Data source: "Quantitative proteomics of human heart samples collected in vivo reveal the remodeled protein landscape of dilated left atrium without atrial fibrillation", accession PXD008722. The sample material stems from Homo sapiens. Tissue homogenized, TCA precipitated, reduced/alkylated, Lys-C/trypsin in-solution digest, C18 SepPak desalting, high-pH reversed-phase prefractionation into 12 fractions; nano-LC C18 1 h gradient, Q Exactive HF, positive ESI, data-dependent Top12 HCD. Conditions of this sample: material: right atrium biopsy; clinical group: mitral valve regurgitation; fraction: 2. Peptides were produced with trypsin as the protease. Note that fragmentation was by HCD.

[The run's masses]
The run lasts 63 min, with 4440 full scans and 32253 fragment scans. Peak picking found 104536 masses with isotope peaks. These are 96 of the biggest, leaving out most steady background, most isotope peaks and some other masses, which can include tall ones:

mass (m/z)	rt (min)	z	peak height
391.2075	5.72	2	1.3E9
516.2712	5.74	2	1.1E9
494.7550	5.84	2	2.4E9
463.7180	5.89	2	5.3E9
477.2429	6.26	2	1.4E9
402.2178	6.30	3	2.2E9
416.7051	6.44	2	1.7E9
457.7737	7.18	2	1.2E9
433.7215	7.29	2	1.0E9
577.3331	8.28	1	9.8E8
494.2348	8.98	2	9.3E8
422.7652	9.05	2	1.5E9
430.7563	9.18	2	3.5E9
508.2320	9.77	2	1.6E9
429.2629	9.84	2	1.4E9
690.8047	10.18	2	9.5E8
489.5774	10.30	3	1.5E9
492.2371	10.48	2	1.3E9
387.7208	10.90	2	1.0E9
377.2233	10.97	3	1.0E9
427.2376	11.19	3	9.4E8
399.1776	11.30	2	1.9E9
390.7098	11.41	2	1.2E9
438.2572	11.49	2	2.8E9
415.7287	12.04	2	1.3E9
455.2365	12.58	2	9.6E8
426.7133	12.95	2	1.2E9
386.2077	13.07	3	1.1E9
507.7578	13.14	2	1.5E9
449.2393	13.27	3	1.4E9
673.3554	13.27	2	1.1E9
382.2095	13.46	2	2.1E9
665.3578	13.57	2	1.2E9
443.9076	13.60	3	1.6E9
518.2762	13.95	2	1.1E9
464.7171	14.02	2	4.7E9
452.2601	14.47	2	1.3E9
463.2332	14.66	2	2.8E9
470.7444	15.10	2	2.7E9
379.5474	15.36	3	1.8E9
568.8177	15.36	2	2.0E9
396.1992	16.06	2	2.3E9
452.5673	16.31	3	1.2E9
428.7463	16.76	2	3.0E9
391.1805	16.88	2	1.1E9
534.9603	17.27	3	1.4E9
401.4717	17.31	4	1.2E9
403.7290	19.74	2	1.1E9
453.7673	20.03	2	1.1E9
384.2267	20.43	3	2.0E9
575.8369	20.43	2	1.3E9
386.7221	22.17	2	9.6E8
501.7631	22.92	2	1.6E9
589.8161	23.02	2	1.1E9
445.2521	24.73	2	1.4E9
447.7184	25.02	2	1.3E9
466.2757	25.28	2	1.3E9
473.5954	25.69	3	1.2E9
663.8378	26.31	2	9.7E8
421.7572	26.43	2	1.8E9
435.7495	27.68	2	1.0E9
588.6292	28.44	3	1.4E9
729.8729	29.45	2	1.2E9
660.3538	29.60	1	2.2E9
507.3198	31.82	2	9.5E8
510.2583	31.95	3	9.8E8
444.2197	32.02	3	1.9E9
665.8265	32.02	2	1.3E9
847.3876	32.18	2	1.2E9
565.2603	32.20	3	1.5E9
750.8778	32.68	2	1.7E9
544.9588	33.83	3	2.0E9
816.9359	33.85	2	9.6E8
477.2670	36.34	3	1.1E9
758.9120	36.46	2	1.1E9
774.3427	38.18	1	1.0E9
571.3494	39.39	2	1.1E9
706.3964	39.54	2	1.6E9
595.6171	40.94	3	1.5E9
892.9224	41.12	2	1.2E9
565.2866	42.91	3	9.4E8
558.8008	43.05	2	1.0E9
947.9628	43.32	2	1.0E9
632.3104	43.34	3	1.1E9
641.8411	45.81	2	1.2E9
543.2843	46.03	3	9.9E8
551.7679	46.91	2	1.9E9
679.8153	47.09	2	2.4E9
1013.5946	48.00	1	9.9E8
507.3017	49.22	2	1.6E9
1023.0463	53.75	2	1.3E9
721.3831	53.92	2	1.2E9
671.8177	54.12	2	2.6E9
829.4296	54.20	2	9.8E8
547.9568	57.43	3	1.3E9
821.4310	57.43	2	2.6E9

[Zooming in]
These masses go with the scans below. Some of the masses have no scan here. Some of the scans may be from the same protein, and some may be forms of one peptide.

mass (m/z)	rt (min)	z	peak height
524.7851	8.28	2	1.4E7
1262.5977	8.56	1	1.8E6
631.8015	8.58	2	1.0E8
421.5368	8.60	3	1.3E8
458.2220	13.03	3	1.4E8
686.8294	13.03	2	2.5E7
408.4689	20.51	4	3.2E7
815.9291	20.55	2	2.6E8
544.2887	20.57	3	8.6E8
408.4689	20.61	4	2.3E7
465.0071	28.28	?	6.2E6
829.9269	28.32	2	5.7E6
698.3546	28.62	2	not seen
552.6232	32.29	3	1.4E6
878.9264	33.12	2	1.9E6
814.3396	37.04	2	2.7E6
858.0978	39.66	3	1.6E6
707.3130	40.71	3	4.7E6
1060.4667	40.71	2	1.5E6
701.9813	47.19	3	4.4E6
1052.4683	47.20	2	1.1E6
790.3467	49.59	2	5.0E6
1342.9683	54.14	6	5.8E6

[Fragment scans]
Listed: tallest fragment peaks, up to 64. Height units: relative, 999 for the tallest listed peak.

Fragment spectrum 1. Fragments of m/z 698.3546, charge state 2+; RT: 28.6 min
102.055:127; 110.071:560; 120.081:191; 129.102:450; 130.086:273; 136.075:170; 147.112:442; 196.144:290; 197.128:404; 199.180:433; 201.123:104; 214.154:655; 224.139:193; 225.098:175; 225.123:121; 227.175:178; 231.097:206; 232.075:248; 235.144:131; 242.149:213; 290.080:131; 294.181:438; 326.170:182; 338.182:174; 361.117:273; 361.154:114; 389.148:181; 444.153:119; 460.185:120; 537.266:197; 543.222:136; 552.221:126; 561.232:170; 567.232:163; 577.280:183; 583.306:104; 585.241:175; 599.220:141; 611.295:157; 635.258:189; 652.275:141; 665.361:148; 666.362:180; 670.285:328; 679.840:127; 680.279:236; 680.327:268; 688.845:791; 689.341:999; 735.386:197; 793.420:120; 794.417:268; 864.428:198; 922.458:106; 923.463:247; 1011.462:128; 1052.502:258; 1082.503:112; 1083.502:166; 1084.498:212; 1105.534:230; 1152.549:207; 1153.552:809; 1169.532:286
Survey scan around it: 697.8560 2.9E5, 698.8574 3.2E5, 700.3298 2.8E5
Ions assigned: 102.055 (imm. E), 129.102 (y1-H2O+), 130.086 (y1-NH3+), 147.112 (y1+), 199.180 (a2+), 227.175 (b2+), 689.341 (p-H2O++), 735.386 (y7+), 864.428 (y8+), 1011.462 (y9+), 1082.503 (y10+), 1105.534 (y11-CH4SO+), 1169.532 (y11+)
Assignment: LLSAM(ox)ESTASLEK
Chance of being right: 0.99
Source protein: Cardiomyopathy-associated protein 5 (CMYA5, Q8N3K9)

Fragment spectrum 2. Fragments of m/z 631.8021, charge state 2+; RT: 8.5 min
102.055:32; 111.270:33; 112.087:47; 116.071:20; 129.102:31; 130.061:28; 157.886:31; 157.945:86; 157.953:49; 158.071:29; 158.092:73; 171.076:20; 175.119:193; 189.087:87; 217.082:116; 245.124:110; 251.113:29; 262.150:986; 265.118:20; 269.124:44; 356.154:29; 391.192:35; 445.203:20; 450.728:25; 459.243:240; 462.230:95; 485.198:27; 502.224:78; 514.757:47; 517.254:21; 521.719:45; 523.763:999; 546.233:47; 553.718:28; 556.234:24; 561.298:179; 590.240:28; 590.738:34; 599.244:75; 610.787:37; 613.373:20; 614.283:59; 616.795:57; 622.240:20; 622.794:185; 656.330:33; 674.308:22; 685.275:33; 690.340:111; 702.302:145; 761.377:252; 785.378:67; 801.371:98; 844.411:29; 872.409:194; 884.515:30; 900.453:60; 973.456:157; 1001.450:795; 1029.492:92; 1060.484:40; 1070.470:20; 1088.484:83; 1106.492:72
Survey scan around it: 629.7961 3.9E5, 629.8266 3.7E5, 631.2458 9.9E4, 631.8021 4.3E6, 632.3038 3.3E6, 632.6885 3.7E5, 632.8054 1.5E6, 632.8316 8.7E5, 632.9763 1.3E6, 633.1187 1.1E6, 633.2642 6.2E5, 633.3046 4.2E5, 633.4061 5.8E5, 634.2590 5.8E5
Ions assigned: 102.055 (imm. E), 112.087 (imm. R-NH3), 158.092 (y1-NH3+), 175.119 (y1+), 189.087 (a2+), 217.082 (b2+), 245.124 (y2-NH3+), 262.150 (y2+), 391.192 (y3+), 445.203 (y4-NH3+), 450.728 (y8-NH3++), 459.243 (y8++), 462.230 (y4+), 485.198 (b4-NH3+), 502.224 (b4+), 514.757 (y9-H2O++), 523.763 (y9++), 556.234 (b5-NH3+), 561.298 (y5+), 622.794 (p-H2O++), 674.308 (a6+), 685.275 (b6-NH3+), 690.340 (y6+), 702.302 (b6+), 761.377 (y7+), 801.371 (b7+), 844.411 (a8+), 872.409 (b8+), 900.453 (y8-NH3+), 973.456 (a9+), 1001.450 (b9+), 1029.492 (y9-NH3+), 1060.484 (a10+), 1070.470 (b10-H2O+), 1088.484 (b10+)
Assignment: SEERAEVAESR
Chance of being right: 0.99
Source protein: Isoform 2 of Tropomyosin beta chain (TPM2, P07951-2) (or a close relative)

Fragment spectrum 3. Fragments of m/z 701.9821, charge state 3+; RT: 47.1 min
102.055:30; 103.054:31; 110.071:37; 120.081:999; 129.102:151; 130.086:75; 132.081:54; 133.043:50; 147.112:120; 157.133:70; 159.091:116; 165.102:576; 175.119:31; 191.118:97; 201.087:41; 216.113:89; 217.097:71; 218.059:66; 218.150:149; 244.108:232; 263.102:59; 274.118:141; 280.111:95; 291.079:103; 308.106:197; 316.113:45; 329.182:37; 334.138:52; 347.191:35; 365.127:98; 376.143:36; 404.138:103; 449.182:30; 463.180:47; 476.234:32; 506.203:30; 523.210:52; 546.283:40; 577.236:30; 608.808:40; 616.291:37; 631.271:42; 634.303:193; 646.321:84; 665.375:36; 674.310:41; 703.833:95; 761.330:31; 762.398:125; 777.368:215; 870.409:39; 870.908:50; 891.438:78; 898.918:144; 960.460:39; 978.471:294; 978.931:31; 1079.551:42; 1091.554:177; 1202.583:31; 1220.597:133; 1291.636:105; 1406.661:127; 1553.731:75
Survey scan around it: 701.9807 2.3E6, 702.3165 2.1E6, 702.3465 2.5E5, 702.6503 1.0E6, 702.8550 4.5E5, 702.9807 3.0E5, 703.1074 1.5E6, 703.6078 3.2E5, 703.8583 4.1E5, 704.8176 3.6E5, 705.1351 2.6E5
Ions assigned: 102.055 (imm. E), 120.081 (imm. F), 129.102 (y1-H2O+), 130.086 (y1-NH3+), 133.043 (imm. C(cam)), 147.112 (y1+), 159.091 (imm. W), 201.087 (internal-AE), 216.113 (internal-GW-CO), 218.059 (internal-C(cam)G), 218.150 (y2+), 244.108 (internal-GW), 263.102 (internal-FD), 280.111 (a2+), 308.106 (b2+), 316.113 (internal-DAE), 329.182 (y3-H2O+), 334.138 (internal-FDA), 347.191 (y3+), 365.127 (b3+), 404.138 (internal-C(cam)GW), 449.182 (internal-WFD), 463.180 (internal-FDAE), 476.234 (y4+), 506.203 (internal-GWFD), 546.283 (y10++), 616.291 (y6-H2O+), 634.303 (y6+), 646.321 (y12++), 703.833 (y13++), 762.398 (y7+), 777.368 (y14++), 870.409 (y15++), 870.908 (y15++ M+1), 891.438 (y8+), 898.918 (y16++), 960.460 (y9-H2O+), 978.471 (y9+), 978.931 (y17++), 1091.554 (y10+), 1202.583 (y11-H2O+), 1220.597 (y11+), 1291.636 (y12+), 1406.661 (y13+), 1553.731 (y14+)
Assignment: FC(cam)GWFDAELSEKGTEEAK
Chance of being right: 0.99
Source protein: Phosphoglycerate mutase 2 (PGAM2, P15259)

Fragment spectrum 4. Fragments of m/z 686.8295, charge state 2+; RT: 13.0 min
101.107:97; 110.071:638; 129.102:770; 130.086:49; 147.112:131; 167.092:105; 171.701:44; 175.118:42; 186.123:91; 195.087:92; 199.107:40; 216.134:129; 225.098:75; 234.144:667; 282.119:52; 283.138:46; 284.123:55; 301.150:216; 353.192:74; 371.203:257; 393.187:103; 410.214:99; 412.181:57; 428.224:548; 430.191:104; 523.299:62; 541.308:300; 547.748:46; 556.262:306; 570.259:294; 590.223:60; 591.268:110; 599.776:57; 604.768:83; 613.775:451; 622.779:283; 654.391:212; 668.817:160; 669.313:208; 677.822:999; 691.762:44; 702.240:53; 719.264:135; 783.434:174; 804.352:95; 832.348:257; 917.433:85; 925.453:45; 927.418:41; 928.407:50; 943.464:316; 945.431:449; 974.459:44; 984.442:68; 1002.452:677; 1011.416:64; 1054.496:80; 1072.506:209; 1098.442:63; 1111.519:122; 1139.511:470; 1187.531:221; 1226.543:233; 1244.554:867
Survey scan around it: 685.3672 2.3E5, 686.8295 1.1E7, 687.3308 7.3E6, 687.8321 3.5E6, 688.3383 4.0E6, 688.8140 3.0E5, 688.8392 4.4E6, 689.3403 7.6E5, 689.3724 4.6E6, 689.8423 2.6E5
Ions assigned: 101.107 (a1+), 110.071 (imm. H), 129.102 (y1-H2O+), 130.086 (y1-NH3+), 147.112 (y1+), 167.092 (internal-GH-CO), 186.123 (b2+), 195.087 (internal-GH), 216.134 (y2-H2O+), 225.098 (internal-HS), 234.144 (y2+), 282.119 (internal-GHS), 283.138 (b3-H2O+), 284.123 (b3-NH3+), 301.150 (b3+), 353.192 (y3-H2O+), 371.203 (y3+), 410.214 (y4-H2O+), 412.181 (b4-H2O+), 428.224 (y4+), 430.191 (b4+), 523.299 (y5-H2O+), 541.308 (y5+), 570.259 (b10++), 590.223 (b5+), 604.768 (b11-H2O++), 613.775 (b11++), 622.779 (y11++), 654.391 (y6+), 677.822 (p-H2O++), 702.240 (b6-NH3+), 719.264 (b6+), 783.434 (y7+), 804.352 (a7+), 832.348 (b7+), 917.433 (a8+), 925.453 (y8-H2O+), 927.418 (b8-H2O+), 928.407 (b8-NH3+), 943.464 (y8+), 945.431 (b8+), 974.459 (a9+), 984.442 (b9-H2O+), 1002.452 (b9+), 1054.496 (y9-H2O+), 1072.506 (y9+), 1111.519 (a10+), 1139.511 (b10+), 1187.531 (y10+), 1226.543 (b11+), 1244.554 (y11+)
Assignment: KGDEC(cam)ELLGHSK
Chance of being right: 0.99
Source protein: Elongation factor Tu, mitochondrial (TUFM, P49411)

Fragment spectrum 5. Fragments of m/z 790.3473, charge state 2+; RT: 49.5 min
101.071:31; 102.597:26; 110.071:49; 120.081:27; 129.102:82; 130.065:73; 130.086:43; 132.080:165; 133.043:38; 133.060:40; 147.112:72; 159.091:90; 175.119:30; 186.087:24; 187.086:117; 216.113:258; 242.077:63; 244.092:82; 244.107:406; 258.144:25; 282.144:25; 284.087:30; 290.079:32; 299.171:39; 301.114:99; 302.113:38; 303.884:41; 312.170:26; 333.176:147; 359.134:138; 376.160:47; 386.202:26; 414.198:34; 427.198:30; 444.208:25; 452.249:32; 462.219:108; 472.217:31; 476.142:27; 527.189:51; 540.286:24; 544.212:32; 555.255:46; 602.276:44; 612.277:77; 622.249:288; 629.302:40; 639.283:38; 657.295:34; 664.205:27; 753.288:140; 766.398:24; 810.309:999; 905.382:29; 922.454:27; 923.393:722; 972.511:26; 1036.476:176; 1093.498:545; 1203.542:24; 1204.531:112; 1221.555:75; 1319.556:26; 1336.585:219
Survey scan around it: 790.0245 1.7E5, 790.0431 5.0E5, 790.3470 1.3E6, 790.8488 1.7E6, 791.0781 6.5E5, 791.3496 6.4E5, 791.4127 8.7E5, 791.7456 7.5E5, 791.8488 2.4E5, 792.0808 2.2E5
Ions assigned: 101.071 (imm. Q), 129.102 (y1-H2O+), 130.086 (y1-NH3+), 133.043 (imm. C(cam)), 147.112 (y1+), 159.091 (imm. W), 186.087 (internal-QG), 216.113 (a2+), 244.092 (internal-DQ), 244.107 (b2+), 258.144 (y2-H2O+), 290.079 (internal-C(cam)E), 299.171 (internal-QGL), 301.114 (internal-DQG), 302.113 (internal-WD), 333.176 (y3+), 359.134 (b3+), 414.198 (internal-DQGL), 444.208 (y4-H2O+), 462.219 (y4+), 476.142 (internal-C(cam)EGE), 527.189 (b5-NH3+), 544.212 (b5+), 602.276 (y11-H2O++), 622.249 (y5+), 629.302 (a6+), 639.283 (b6-H2O+), 657.295 (b6+), 753.288 (y6+), 810.309 (y7+), 905.382 (y8-H2O+), 923.393 (y8+), 1036.476 (y9+), 1093.498 (y10+), 1203.542 (y11-H2O+), 1204.531 (y11-NH3+), 1221.555 (y11+), 1319.556 (y12-NH3+), 1336.585 (y12+)
Assignment: GWDQGLLGMC(cam)EGEK
Chance of being right: 0.99
Source protein: Peptidyl-prolyl cis-trans isomerase FKBP2 (FKBP2, P26885)

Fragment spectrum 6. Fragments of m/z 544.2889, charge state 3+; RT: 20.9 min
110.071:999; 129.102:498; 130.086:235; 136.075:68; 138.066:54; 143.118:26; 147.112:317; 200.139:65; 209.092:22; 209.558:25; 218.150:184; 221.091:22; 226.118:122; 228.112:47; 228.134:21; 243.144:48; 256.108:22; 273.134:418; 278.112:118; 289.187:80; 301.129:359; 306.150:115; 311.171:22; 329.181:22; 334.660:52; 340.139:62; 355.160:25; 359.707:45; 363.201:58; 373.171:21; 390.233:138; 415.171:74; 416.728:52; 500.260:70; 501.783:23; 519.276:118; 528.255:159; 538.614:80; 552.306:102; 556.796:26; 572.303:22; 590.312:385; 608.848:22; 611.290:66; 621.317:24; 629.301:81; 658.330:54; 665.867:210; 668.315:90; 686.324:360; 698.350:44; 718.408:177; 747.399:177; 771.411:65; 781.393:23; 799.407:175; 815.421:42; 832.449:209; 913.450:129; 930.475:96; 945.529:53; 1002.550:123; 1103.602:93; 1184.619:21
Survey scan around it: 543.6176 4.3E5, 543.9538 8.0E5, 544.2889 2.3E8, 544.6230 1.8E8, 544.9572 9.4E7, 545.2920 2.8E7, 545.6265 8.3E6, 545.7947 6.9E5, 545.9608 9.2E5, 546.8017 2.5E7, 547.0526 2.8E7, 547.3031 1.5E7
Ions assigned: 110.071 (imm. H), 129.102 (y1-H2O+), 130.086 (y1-NH3+), 136.075 (imm. Y), 147.112 (y1+), 200.139 (y2-H2O+), 218.150 (y2+), 221.091 (internal-YG), 228.134 (internal-LN), 243.144 (internal-NK), 273.134 (a2+), 278.112 (internal-YGG), 289.187 (y3+), 301.129 (b2+), 306.150 (b6-H2O++), 311.171 (internal-KAE-H2O), 329.181 (internal-KAE), 334.660 (b7-H2O++), 340.139 (b3-H2O+), 359.707 (y7++), 373.171 (internal-AETA), 390.233 (y4+), 415.171 (b4+), 416.728 (y8++), 500.260 (a5+), 501.783 (y10++), 519.276 (y5+), 528.255 (b5+), 538.614 (p-NH3+++), 552.306 (y11++), 556.796 (b11++), 572.303 (y6-H2O+), 590.312 (y6+), 608.848 (y12++), 611.290 (b6-H2O+), 621.317 (b12++), 629.301 (b6+), 658.330 (a7+), 665.867 (y14++), 668.315 (b7-H2O+), 686.324 (b7+), 698.350 (b14-H2O++), 718.408 (y7+), 747.399 (y15++), 771.411 (a8+), 781.393 (b8-H2O+), 799.407 (b8+), 815.421 (y8-NH3+), 832.449 (y8+), 913.450 (b9+), 945.529 (y9+), 1002.550 (y10+), 1103.602 (y11+)
Assignment: HYGGLTGLNKAETAAK
Chance of being right: 0.99
Source protein: Phosphoglycerate mutase 2 (PGAM2, P15259) (or a close relative)

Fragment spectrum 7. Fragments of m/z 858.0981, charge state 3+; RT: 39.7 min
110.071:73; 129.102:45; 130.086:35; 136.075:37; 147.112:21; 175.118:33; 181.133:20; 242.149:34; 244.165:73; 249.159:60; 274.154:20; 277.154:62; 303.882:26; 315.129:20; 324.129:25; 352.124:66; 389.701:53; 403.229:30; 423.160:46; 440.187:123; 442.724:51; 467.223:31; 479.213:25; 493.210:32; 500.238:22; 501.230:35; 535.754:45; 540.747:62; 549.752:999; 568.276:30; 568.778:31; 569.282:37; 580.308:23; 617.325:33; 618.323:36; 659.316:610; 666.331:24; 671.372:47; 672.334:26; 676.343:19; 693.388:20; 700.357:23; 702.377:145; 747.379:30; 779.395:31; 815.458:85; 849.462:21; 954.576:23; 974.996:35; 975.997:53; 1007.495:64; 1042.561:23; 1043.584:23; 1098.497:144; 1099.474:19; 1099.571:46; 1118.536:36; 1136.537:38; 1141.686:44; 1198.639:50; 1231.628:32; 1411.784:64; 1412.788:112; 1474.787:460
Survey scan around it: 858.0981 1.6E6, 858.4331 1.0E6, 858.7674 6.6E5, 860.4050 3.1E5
Ions assigned: no ion series assigned
Assignment: unidentified

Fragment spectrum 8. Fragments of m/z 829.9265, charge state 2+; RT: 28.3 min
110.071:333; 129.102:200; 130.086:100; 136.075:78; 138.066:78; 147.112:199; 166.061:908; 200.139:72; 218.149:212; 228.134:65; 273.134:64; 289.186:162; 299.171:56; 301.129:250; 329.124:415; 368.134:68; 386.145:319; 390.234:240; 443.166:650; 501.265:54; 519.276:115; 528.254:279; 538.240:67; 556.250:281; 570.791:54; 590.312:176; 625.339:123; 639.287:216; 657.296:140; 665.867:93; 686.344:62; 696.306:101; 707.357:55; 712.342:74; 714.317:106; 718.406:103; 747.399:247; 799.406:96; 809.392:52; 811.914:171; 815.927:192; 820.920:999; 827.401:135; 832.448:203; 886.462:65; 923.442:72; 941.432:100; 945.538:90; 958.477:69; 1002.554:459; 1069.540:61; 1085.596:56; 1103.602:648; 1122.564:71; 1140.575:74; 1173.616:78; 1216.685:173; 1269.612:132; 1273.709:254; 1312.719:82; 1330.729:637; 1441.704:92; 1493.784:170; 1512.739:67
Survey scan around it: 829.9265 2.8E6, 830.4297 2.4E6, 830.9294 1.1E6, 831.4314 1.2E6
Compared with scan 6, this peptide measures about 27.99 Da heavier. Shared peaks include scan 6's y6+, y7+, y8+, y9+, y10+, y11+, y14++ and y15++. Moved by the same mass: scan 6's b2+ to 329.124, b4+ to 443.166, b5+ to 556.250, b6+ to 657.296, b7+ to 714.317.
Ions assigned: 110.071 (imm. H), 129.102 (y1-H2O+), 130.086 (y1-NH3+), 136.075 (imm. Y), 138.066 (a1+), 147.112 (y1+), 166.061 (b1+), 200.139 (y2-H2O+), 218.149 (y2+), 228.134 (internal-LN), 289.186 (y3+), 301.129 (a2+), 329.124 (b2+), 368.134 (b3-H2O+), 386.145 (b3+), 390.234 (y4+), 443.166 (b4+), 501.265 (y5-H2O+), 519.276 (y5+), 528.254 (a5+), 538.240 (b5-H2O+), 556.250 (b5+), 570.791 (b11++), 590.312 (y6+), 639.287 (b6-H2O+), 657.296 (b6+), 665.867 (y14++), 696.306 (b7-H2O+), 714.317 (b7+), 718.406 (y7+), 747.399 (y15++), 799.406 (a8+), 809.392 (b8-H2O+), 820.920 (p-H2O++), 827.401 (b8+), 832.448 (y8+), 923.442 (b9-H2O+), 945.538 (y9+), 1002.554 (y10+), 1069.540 (b10+), 1085.596 (y11-H2O+), 1103.602 (y11+), 1122.564 (b11-H2O+), 1140.575 (b11+), 1216.685 (y12+), 1269.612 (b12+), 1273.709 (y13+), 1312.719 (y14-H2O+), 1330.729 (y14+), 1441.704 (b14+), 1493.784 (y15+), 1512.739 (b15+)
Assignment: (fo)-HYGGLTGLNKAETAAK
Chance of being right: 0.85
Lower-ranked matches: something unlisted - 0.15
Source protein: Phosphoglycerate mutase 2 (PGAM2, P15259) (or a close relative)

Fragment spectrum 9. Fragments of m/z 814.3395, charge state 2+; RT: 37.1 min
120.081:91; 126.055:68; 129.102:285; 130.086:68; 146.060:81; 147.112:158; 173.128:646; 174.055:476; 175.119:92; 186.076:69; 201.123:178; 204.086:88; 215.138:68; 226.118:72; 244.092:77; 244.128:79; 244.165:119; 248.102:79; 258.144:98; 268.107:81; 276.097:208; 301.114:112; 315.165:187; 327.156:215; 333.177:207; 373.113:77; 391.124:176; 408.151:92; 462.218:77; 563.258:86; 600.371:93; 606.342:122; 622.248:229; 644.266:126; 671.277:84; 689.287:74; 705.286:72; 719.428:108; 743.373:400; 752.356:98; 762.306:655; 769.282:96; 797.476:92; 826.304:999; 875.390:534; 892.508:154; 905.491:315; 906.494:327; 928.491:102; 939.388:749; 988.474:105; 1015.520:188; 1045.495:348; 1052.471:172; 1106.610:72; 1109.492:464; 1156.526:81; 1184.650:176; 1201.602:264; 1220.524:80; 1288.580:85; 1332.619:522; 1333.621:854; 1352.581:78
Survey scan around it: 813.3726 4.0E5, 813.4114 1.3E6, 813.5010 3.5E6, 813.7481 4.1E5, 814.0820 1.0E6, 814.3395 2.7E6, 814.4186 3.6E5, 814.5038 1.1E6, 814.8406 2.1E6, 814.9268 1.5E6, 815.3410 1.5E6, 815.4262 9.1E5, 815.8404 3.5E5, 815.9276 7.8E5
Relative to scan 5, the neutral mass is about 47.98 Da heavier. The peaks in common include that scan's y1+, y3+, y4+ and y5+.
Ions assigned: 129.102 (y1-H2O+), 130.086 (y1-NH3+), 147.112 (y1+), 248.102 (a2+), 258.144 (y2-H2O+), 276.097 (b2+), 301.114 (internal-DQG), 315.165 (y3-H2O+), 333.177 (y3+), 373.113 (b3-H2O+), 391.124 (b3+), 462.218 (y4+), 622.248 (y5+), 671.277 (b6-H2O+), 689.287 (b6+), 705.286 (y6-CH4SO+), 762.306 (y7-CH4SO+), 769.282 (y6+), 826.304 (y7+), 875.390 (y8-CH4SO+), 939.388 (y8+), 988.474 (y9-CH4SO+), 1045.495 (y10-CH4SO+), 1052.471 (y9+), 1109.492 (y10+), 1220.524 (y11-NH3+), 1288.580 (y12-CH4SO+), 1352.581 (y12+)
Assignment: GW(diox)DQGLLGM(ox)C(cam)EGEK
Chance of being right: 0.90
Source protein: Peptidyl-prolyl cis-trans isomerase FKBP2 (FKBP2, P26885)

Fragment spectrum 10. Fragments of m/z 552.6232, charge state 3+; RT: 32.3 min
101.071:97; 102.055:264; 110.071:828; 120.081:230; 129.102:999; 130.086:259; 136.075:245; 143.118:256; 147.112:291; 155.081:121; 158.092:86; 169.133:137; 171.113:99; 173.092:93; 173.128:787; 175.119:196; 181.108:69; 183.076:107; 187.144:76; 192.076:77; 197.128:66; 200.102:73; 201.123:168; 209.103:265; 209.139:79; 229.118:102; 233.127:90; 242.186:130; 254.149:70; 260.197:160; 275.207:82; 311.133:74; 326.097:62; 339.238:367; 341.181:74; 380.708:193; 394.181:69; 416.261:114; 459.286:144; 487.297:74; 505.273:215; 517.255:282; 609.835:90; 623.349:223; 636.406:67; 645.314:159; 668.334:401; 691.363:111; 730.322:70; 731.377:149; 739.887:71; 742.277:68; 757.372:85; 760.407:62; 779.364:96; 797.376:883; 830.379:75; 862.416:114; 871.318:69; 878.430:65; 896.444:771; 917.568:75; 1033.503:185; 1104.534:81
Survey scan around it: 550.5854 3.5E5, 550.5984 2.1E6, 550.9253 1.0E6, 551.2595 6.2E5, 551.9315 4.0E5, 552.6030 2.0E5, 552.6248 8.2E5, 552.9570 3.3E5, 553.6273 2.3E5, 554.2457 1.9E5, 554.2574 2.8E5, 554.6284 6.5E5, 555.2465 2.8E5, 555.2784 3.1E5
Ions assigned: 102.055 (imm. E), 110.071 (imm. H), 136.075 (imm. Y), 143.118 (a2+), 155.081 (internal-TA-H2O), 158.092 (y1-NH3+), 169.133 (internal-IT(-h2o)-CO), 171.113 (b2+), 173.092 (internal-TA), 175.119 (y1+), 181.108 (internal-AH-CO), 197.128 (internal-IT(-h2o)), 201.123 (internal-VE-CO), 209.103 (internal-AH), 229.118 (internal-VE), 254.149 (b3+), 380.708 (b8++), 394.181 (internal-NAAH), 505.273 (y5+), 517.255 (y9++), 623.349 (b7+), 645.314 (y12++), 668.334 (y6+), 760.407 (b8+), 779.364 (y7-H2O+), 797.376 (y7+), 878.430 (y8-H2O+), 896.444 (y8+), 1033.503 (y9+), 1104.534 (y10+)
Assignment: GIT(-h2o)INAAHVEYSTAAR
Chance of being right: 0.85
Lower-ranked matches: something unlisted - 0.15
Source protein: Elongation factor Tu, mitochondrial (TUFM, P49411)

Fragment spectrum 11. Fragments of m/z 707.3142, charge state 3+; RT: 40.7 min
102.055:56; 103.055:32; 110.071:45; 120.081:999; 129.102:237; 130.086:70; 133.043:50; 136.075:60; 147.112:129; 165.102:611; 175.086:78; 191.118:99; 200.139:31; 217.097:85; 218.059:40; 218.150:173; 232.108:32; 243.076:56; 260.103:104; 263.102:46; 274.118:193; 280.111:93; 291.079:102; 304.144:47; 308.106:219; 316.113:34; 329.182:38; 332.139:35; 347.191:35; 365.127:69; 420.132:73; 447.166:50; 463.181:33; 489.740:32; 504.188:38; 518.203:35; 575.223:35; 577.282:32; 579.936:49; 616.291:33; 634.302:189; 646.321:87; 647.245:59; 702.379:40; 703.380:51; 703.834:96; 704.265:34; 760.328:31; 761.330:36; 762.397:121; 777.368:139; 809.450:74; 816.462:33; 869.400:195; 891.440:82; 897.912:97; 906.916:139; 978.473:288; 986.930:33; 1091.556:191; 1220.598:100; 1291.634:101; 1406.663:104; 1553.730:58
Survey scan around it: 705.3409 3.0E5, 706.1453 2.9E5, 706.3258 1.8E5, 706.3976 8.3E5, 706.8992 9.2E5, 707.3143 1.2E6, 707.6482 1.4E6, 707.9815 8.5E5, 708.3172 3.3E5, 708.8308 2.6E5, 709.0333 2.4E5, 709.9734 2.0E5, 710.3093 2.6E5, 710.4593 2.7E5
Relative to scan 3, this peptide measures about 16.00 Da heavier. Shared peaks include scan 3's y10+, y11+, y12+, y12++, y13+, y13++, y14+ and y14++. Moved by the same mass, divided by the ion's charge: that scan's y16++ to 906.916, y17++ to 986.930.
Ions assigned: 102.055 (imm. E), 120.081 (imm. F), 129.102 (y1-H2O+), 130.086 (y1-NH3+), 133.043 (imm. C(cam)), 147.112 (y1+), 200.139 (y2-H2O+), 218.059 (internal-C(cam)G), 218.150 (y2+), 232.108 (internal-GW(ox)-CO), 260.103 (internal-GW(ox)), 263.102 (internal-FD), 280.111 (a2+), 308.106 (b2+), 316.113 (internal-DAE), 329.182 (y3-H2O+), 347.191 (y3+), 365.127 (b3+), 420.132 (internal-C(cam)GW(ox)), 463.181 (internal-FDAE), 489.740 (y9++), 577.282 (y5+), 616.291 (y6-H2O+), 634.302 (y6+), 646.321 (y12++), 703.834 (y13++), 762.397 (y7+), 777.368 (y14++), 869.400 (y15-H2O++), 891.440 (y8+), 897.912 (y16-H2O++), 906.916 (y16++), 978.473 (y9+), 986.930 (y17++), 1091.556 (y10+), 1220.598 (y11+), 1291.634 (y12+), 1406.663 (y13+), 1553.730 (y14+)
Assignment: FC(cam)GW(ox)FDAELSEKGTEEAK
Chance of being right: 0.90
Source protein: Phosphoglycerate mutase 2 (PGAM2, P15259)

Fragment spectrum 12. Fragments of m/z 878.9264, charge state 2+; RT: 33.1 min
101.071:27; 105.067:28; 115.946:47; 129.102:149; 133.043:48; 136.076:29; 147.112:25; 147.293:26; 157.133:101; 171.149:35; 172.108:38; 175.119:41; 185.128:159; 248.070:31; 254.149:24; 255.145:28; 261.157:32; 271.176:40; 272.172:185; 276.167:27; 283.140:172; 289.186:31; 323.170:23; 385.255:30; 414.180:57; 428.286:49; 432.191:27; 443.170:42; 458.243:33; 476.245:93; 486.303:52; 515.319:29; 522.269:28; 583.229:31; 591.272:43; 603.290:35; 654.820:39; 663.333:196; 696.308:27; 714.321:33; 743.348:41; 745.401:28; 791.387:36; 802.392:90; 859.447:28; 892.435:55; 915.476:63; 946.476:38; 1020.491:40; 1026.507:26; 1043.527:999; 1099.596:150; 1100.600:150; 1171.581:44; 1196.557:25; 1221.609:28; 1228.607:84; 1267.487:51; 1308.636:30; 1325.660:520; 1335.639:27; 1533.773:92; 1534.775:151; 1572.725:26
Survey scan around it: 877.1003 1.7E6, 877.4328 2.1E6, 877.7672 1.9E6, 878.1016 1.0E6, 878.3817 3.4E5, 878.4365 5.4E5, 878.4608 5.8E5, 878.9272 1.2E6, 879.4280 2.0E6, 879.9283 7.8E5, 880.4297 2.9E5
Ions assigned: 101.071 (imm. Q), 133.043 (imm. C(cam)), 157.133 (a2+), 175.119 (y1+), 185.128 (b2+), 248.070 (internal-SC(cam)), 254.149 (b3-H2O+), 255.145 (y2-NH3+), 272.172 (y2+), 283.140 (internal-PGQ), 385.255 (y3+), 414.180 (b4-H2O+), 432.191 (b4+), 443.170 (internal-C(cam)PGQ), 486.303 (y4+), 522.269 (y9++), 654.820 (y12-NH3++), 663.333 (y12++), 696.308 (b7-H2O+), 714.321 (b7+), 743.348 (y13++), 745.401 (y6+), 859.447 (y7+), 946.476 (y8+), 1026.507 (y9-NH3+), 1043.527 (y9+), 1171.581 (y10+), 1228.607 (y11+), 1308.636 (y12-NH3+), 1325.660 (y12+), 1572.725 (y14+)
Assignment: ALSC(cam)PGQPSNC(cam)VTIPR
Chance of being right: 0.99
Source protein: Mothers against decapentaplegic homolog 1 (SMAD1, Q15797)

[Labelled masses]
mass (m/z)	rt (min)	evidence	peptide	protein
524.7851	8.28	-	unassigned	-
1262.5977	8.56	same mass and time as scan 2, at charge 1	SEERAEVAESR	TPM2 (or a close relative)
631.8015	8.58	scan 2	SEERAEVAESR	TPM2 (or a close relative)
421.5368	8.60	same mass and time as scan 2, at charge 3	SEERAEVAESR	TPM2 (or a close relative)
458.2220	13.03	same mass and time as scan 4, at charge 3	KGDEC(cam)ELLGHSK	TUFM
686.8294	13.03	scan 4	KGDEC(cam)ELLGHSK	TUFM
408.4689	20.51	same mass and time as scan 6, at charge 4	HYGGLTGLNKAETAAK	PGAM2 (or a close relative)
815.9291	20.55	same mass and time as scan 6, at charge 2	HYGGLTGLNKAETAAK	PGAM2 (or a close relative)
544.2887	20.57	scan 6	HYGGLTGLNKAETAAK	PGAM2 (or a close relative)
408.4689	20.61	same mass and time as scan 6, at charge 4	HYGGLTGLNKAETAAK	PGAM2 (or a close relative)
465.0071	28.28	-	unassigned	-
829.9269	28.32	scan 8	(fo)-HYGGLTGLNKAETAAK	PGAM2 (or a close relative)
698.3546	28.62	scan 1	LLSAM(ox)ESTASLEK	CMYA5
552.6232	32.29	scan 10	GIT(-h2o)INAAHVEYSTAAR	TUFM
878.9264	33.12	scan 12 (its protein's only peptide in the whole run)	ALSC(cam)PGQPSNC(cam)VTIPR	SMAD1 (rests on one peptide)
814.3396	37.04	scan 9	GW(diox)DQGLLGM(ox)C(cam)EGEK	FKBP2
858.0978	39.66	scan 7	unassigned	-
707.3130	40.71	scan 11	FC(cam)GW(ox)FDAELSEKGTEEAK	PGAM2
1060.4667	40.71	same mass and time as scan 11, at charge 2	FC(cam)GW(ox)FDAELSEKGTEEAK	PGAM2
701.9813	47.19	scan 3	FC(cam)GWFDAELSEKGTEEAK	PGAM2
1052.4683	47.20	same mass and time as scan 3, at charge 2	FC(cam)GWFDAELSEKGTEEAK	PGAM2
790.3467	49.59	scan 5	GWDQGLLGMC(cam)EGEK	FKBP2
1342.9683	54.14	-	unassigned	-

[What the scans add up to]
- Scans 3, 6, 8 and 11: 2 peptides of Phosphoglycerate mutase 2 (PGAM2, P15259). These scans cover residues 22-39 and 91-106 of its 253 residues. 1 of the peptides could also come from a close relative.
- Scans 4 and 10: 2 peptides of Elongation factor Tu, mitochondrial (TUFM, P49411). These scans cover residues 108-123 and 289-300 of its 455 residues.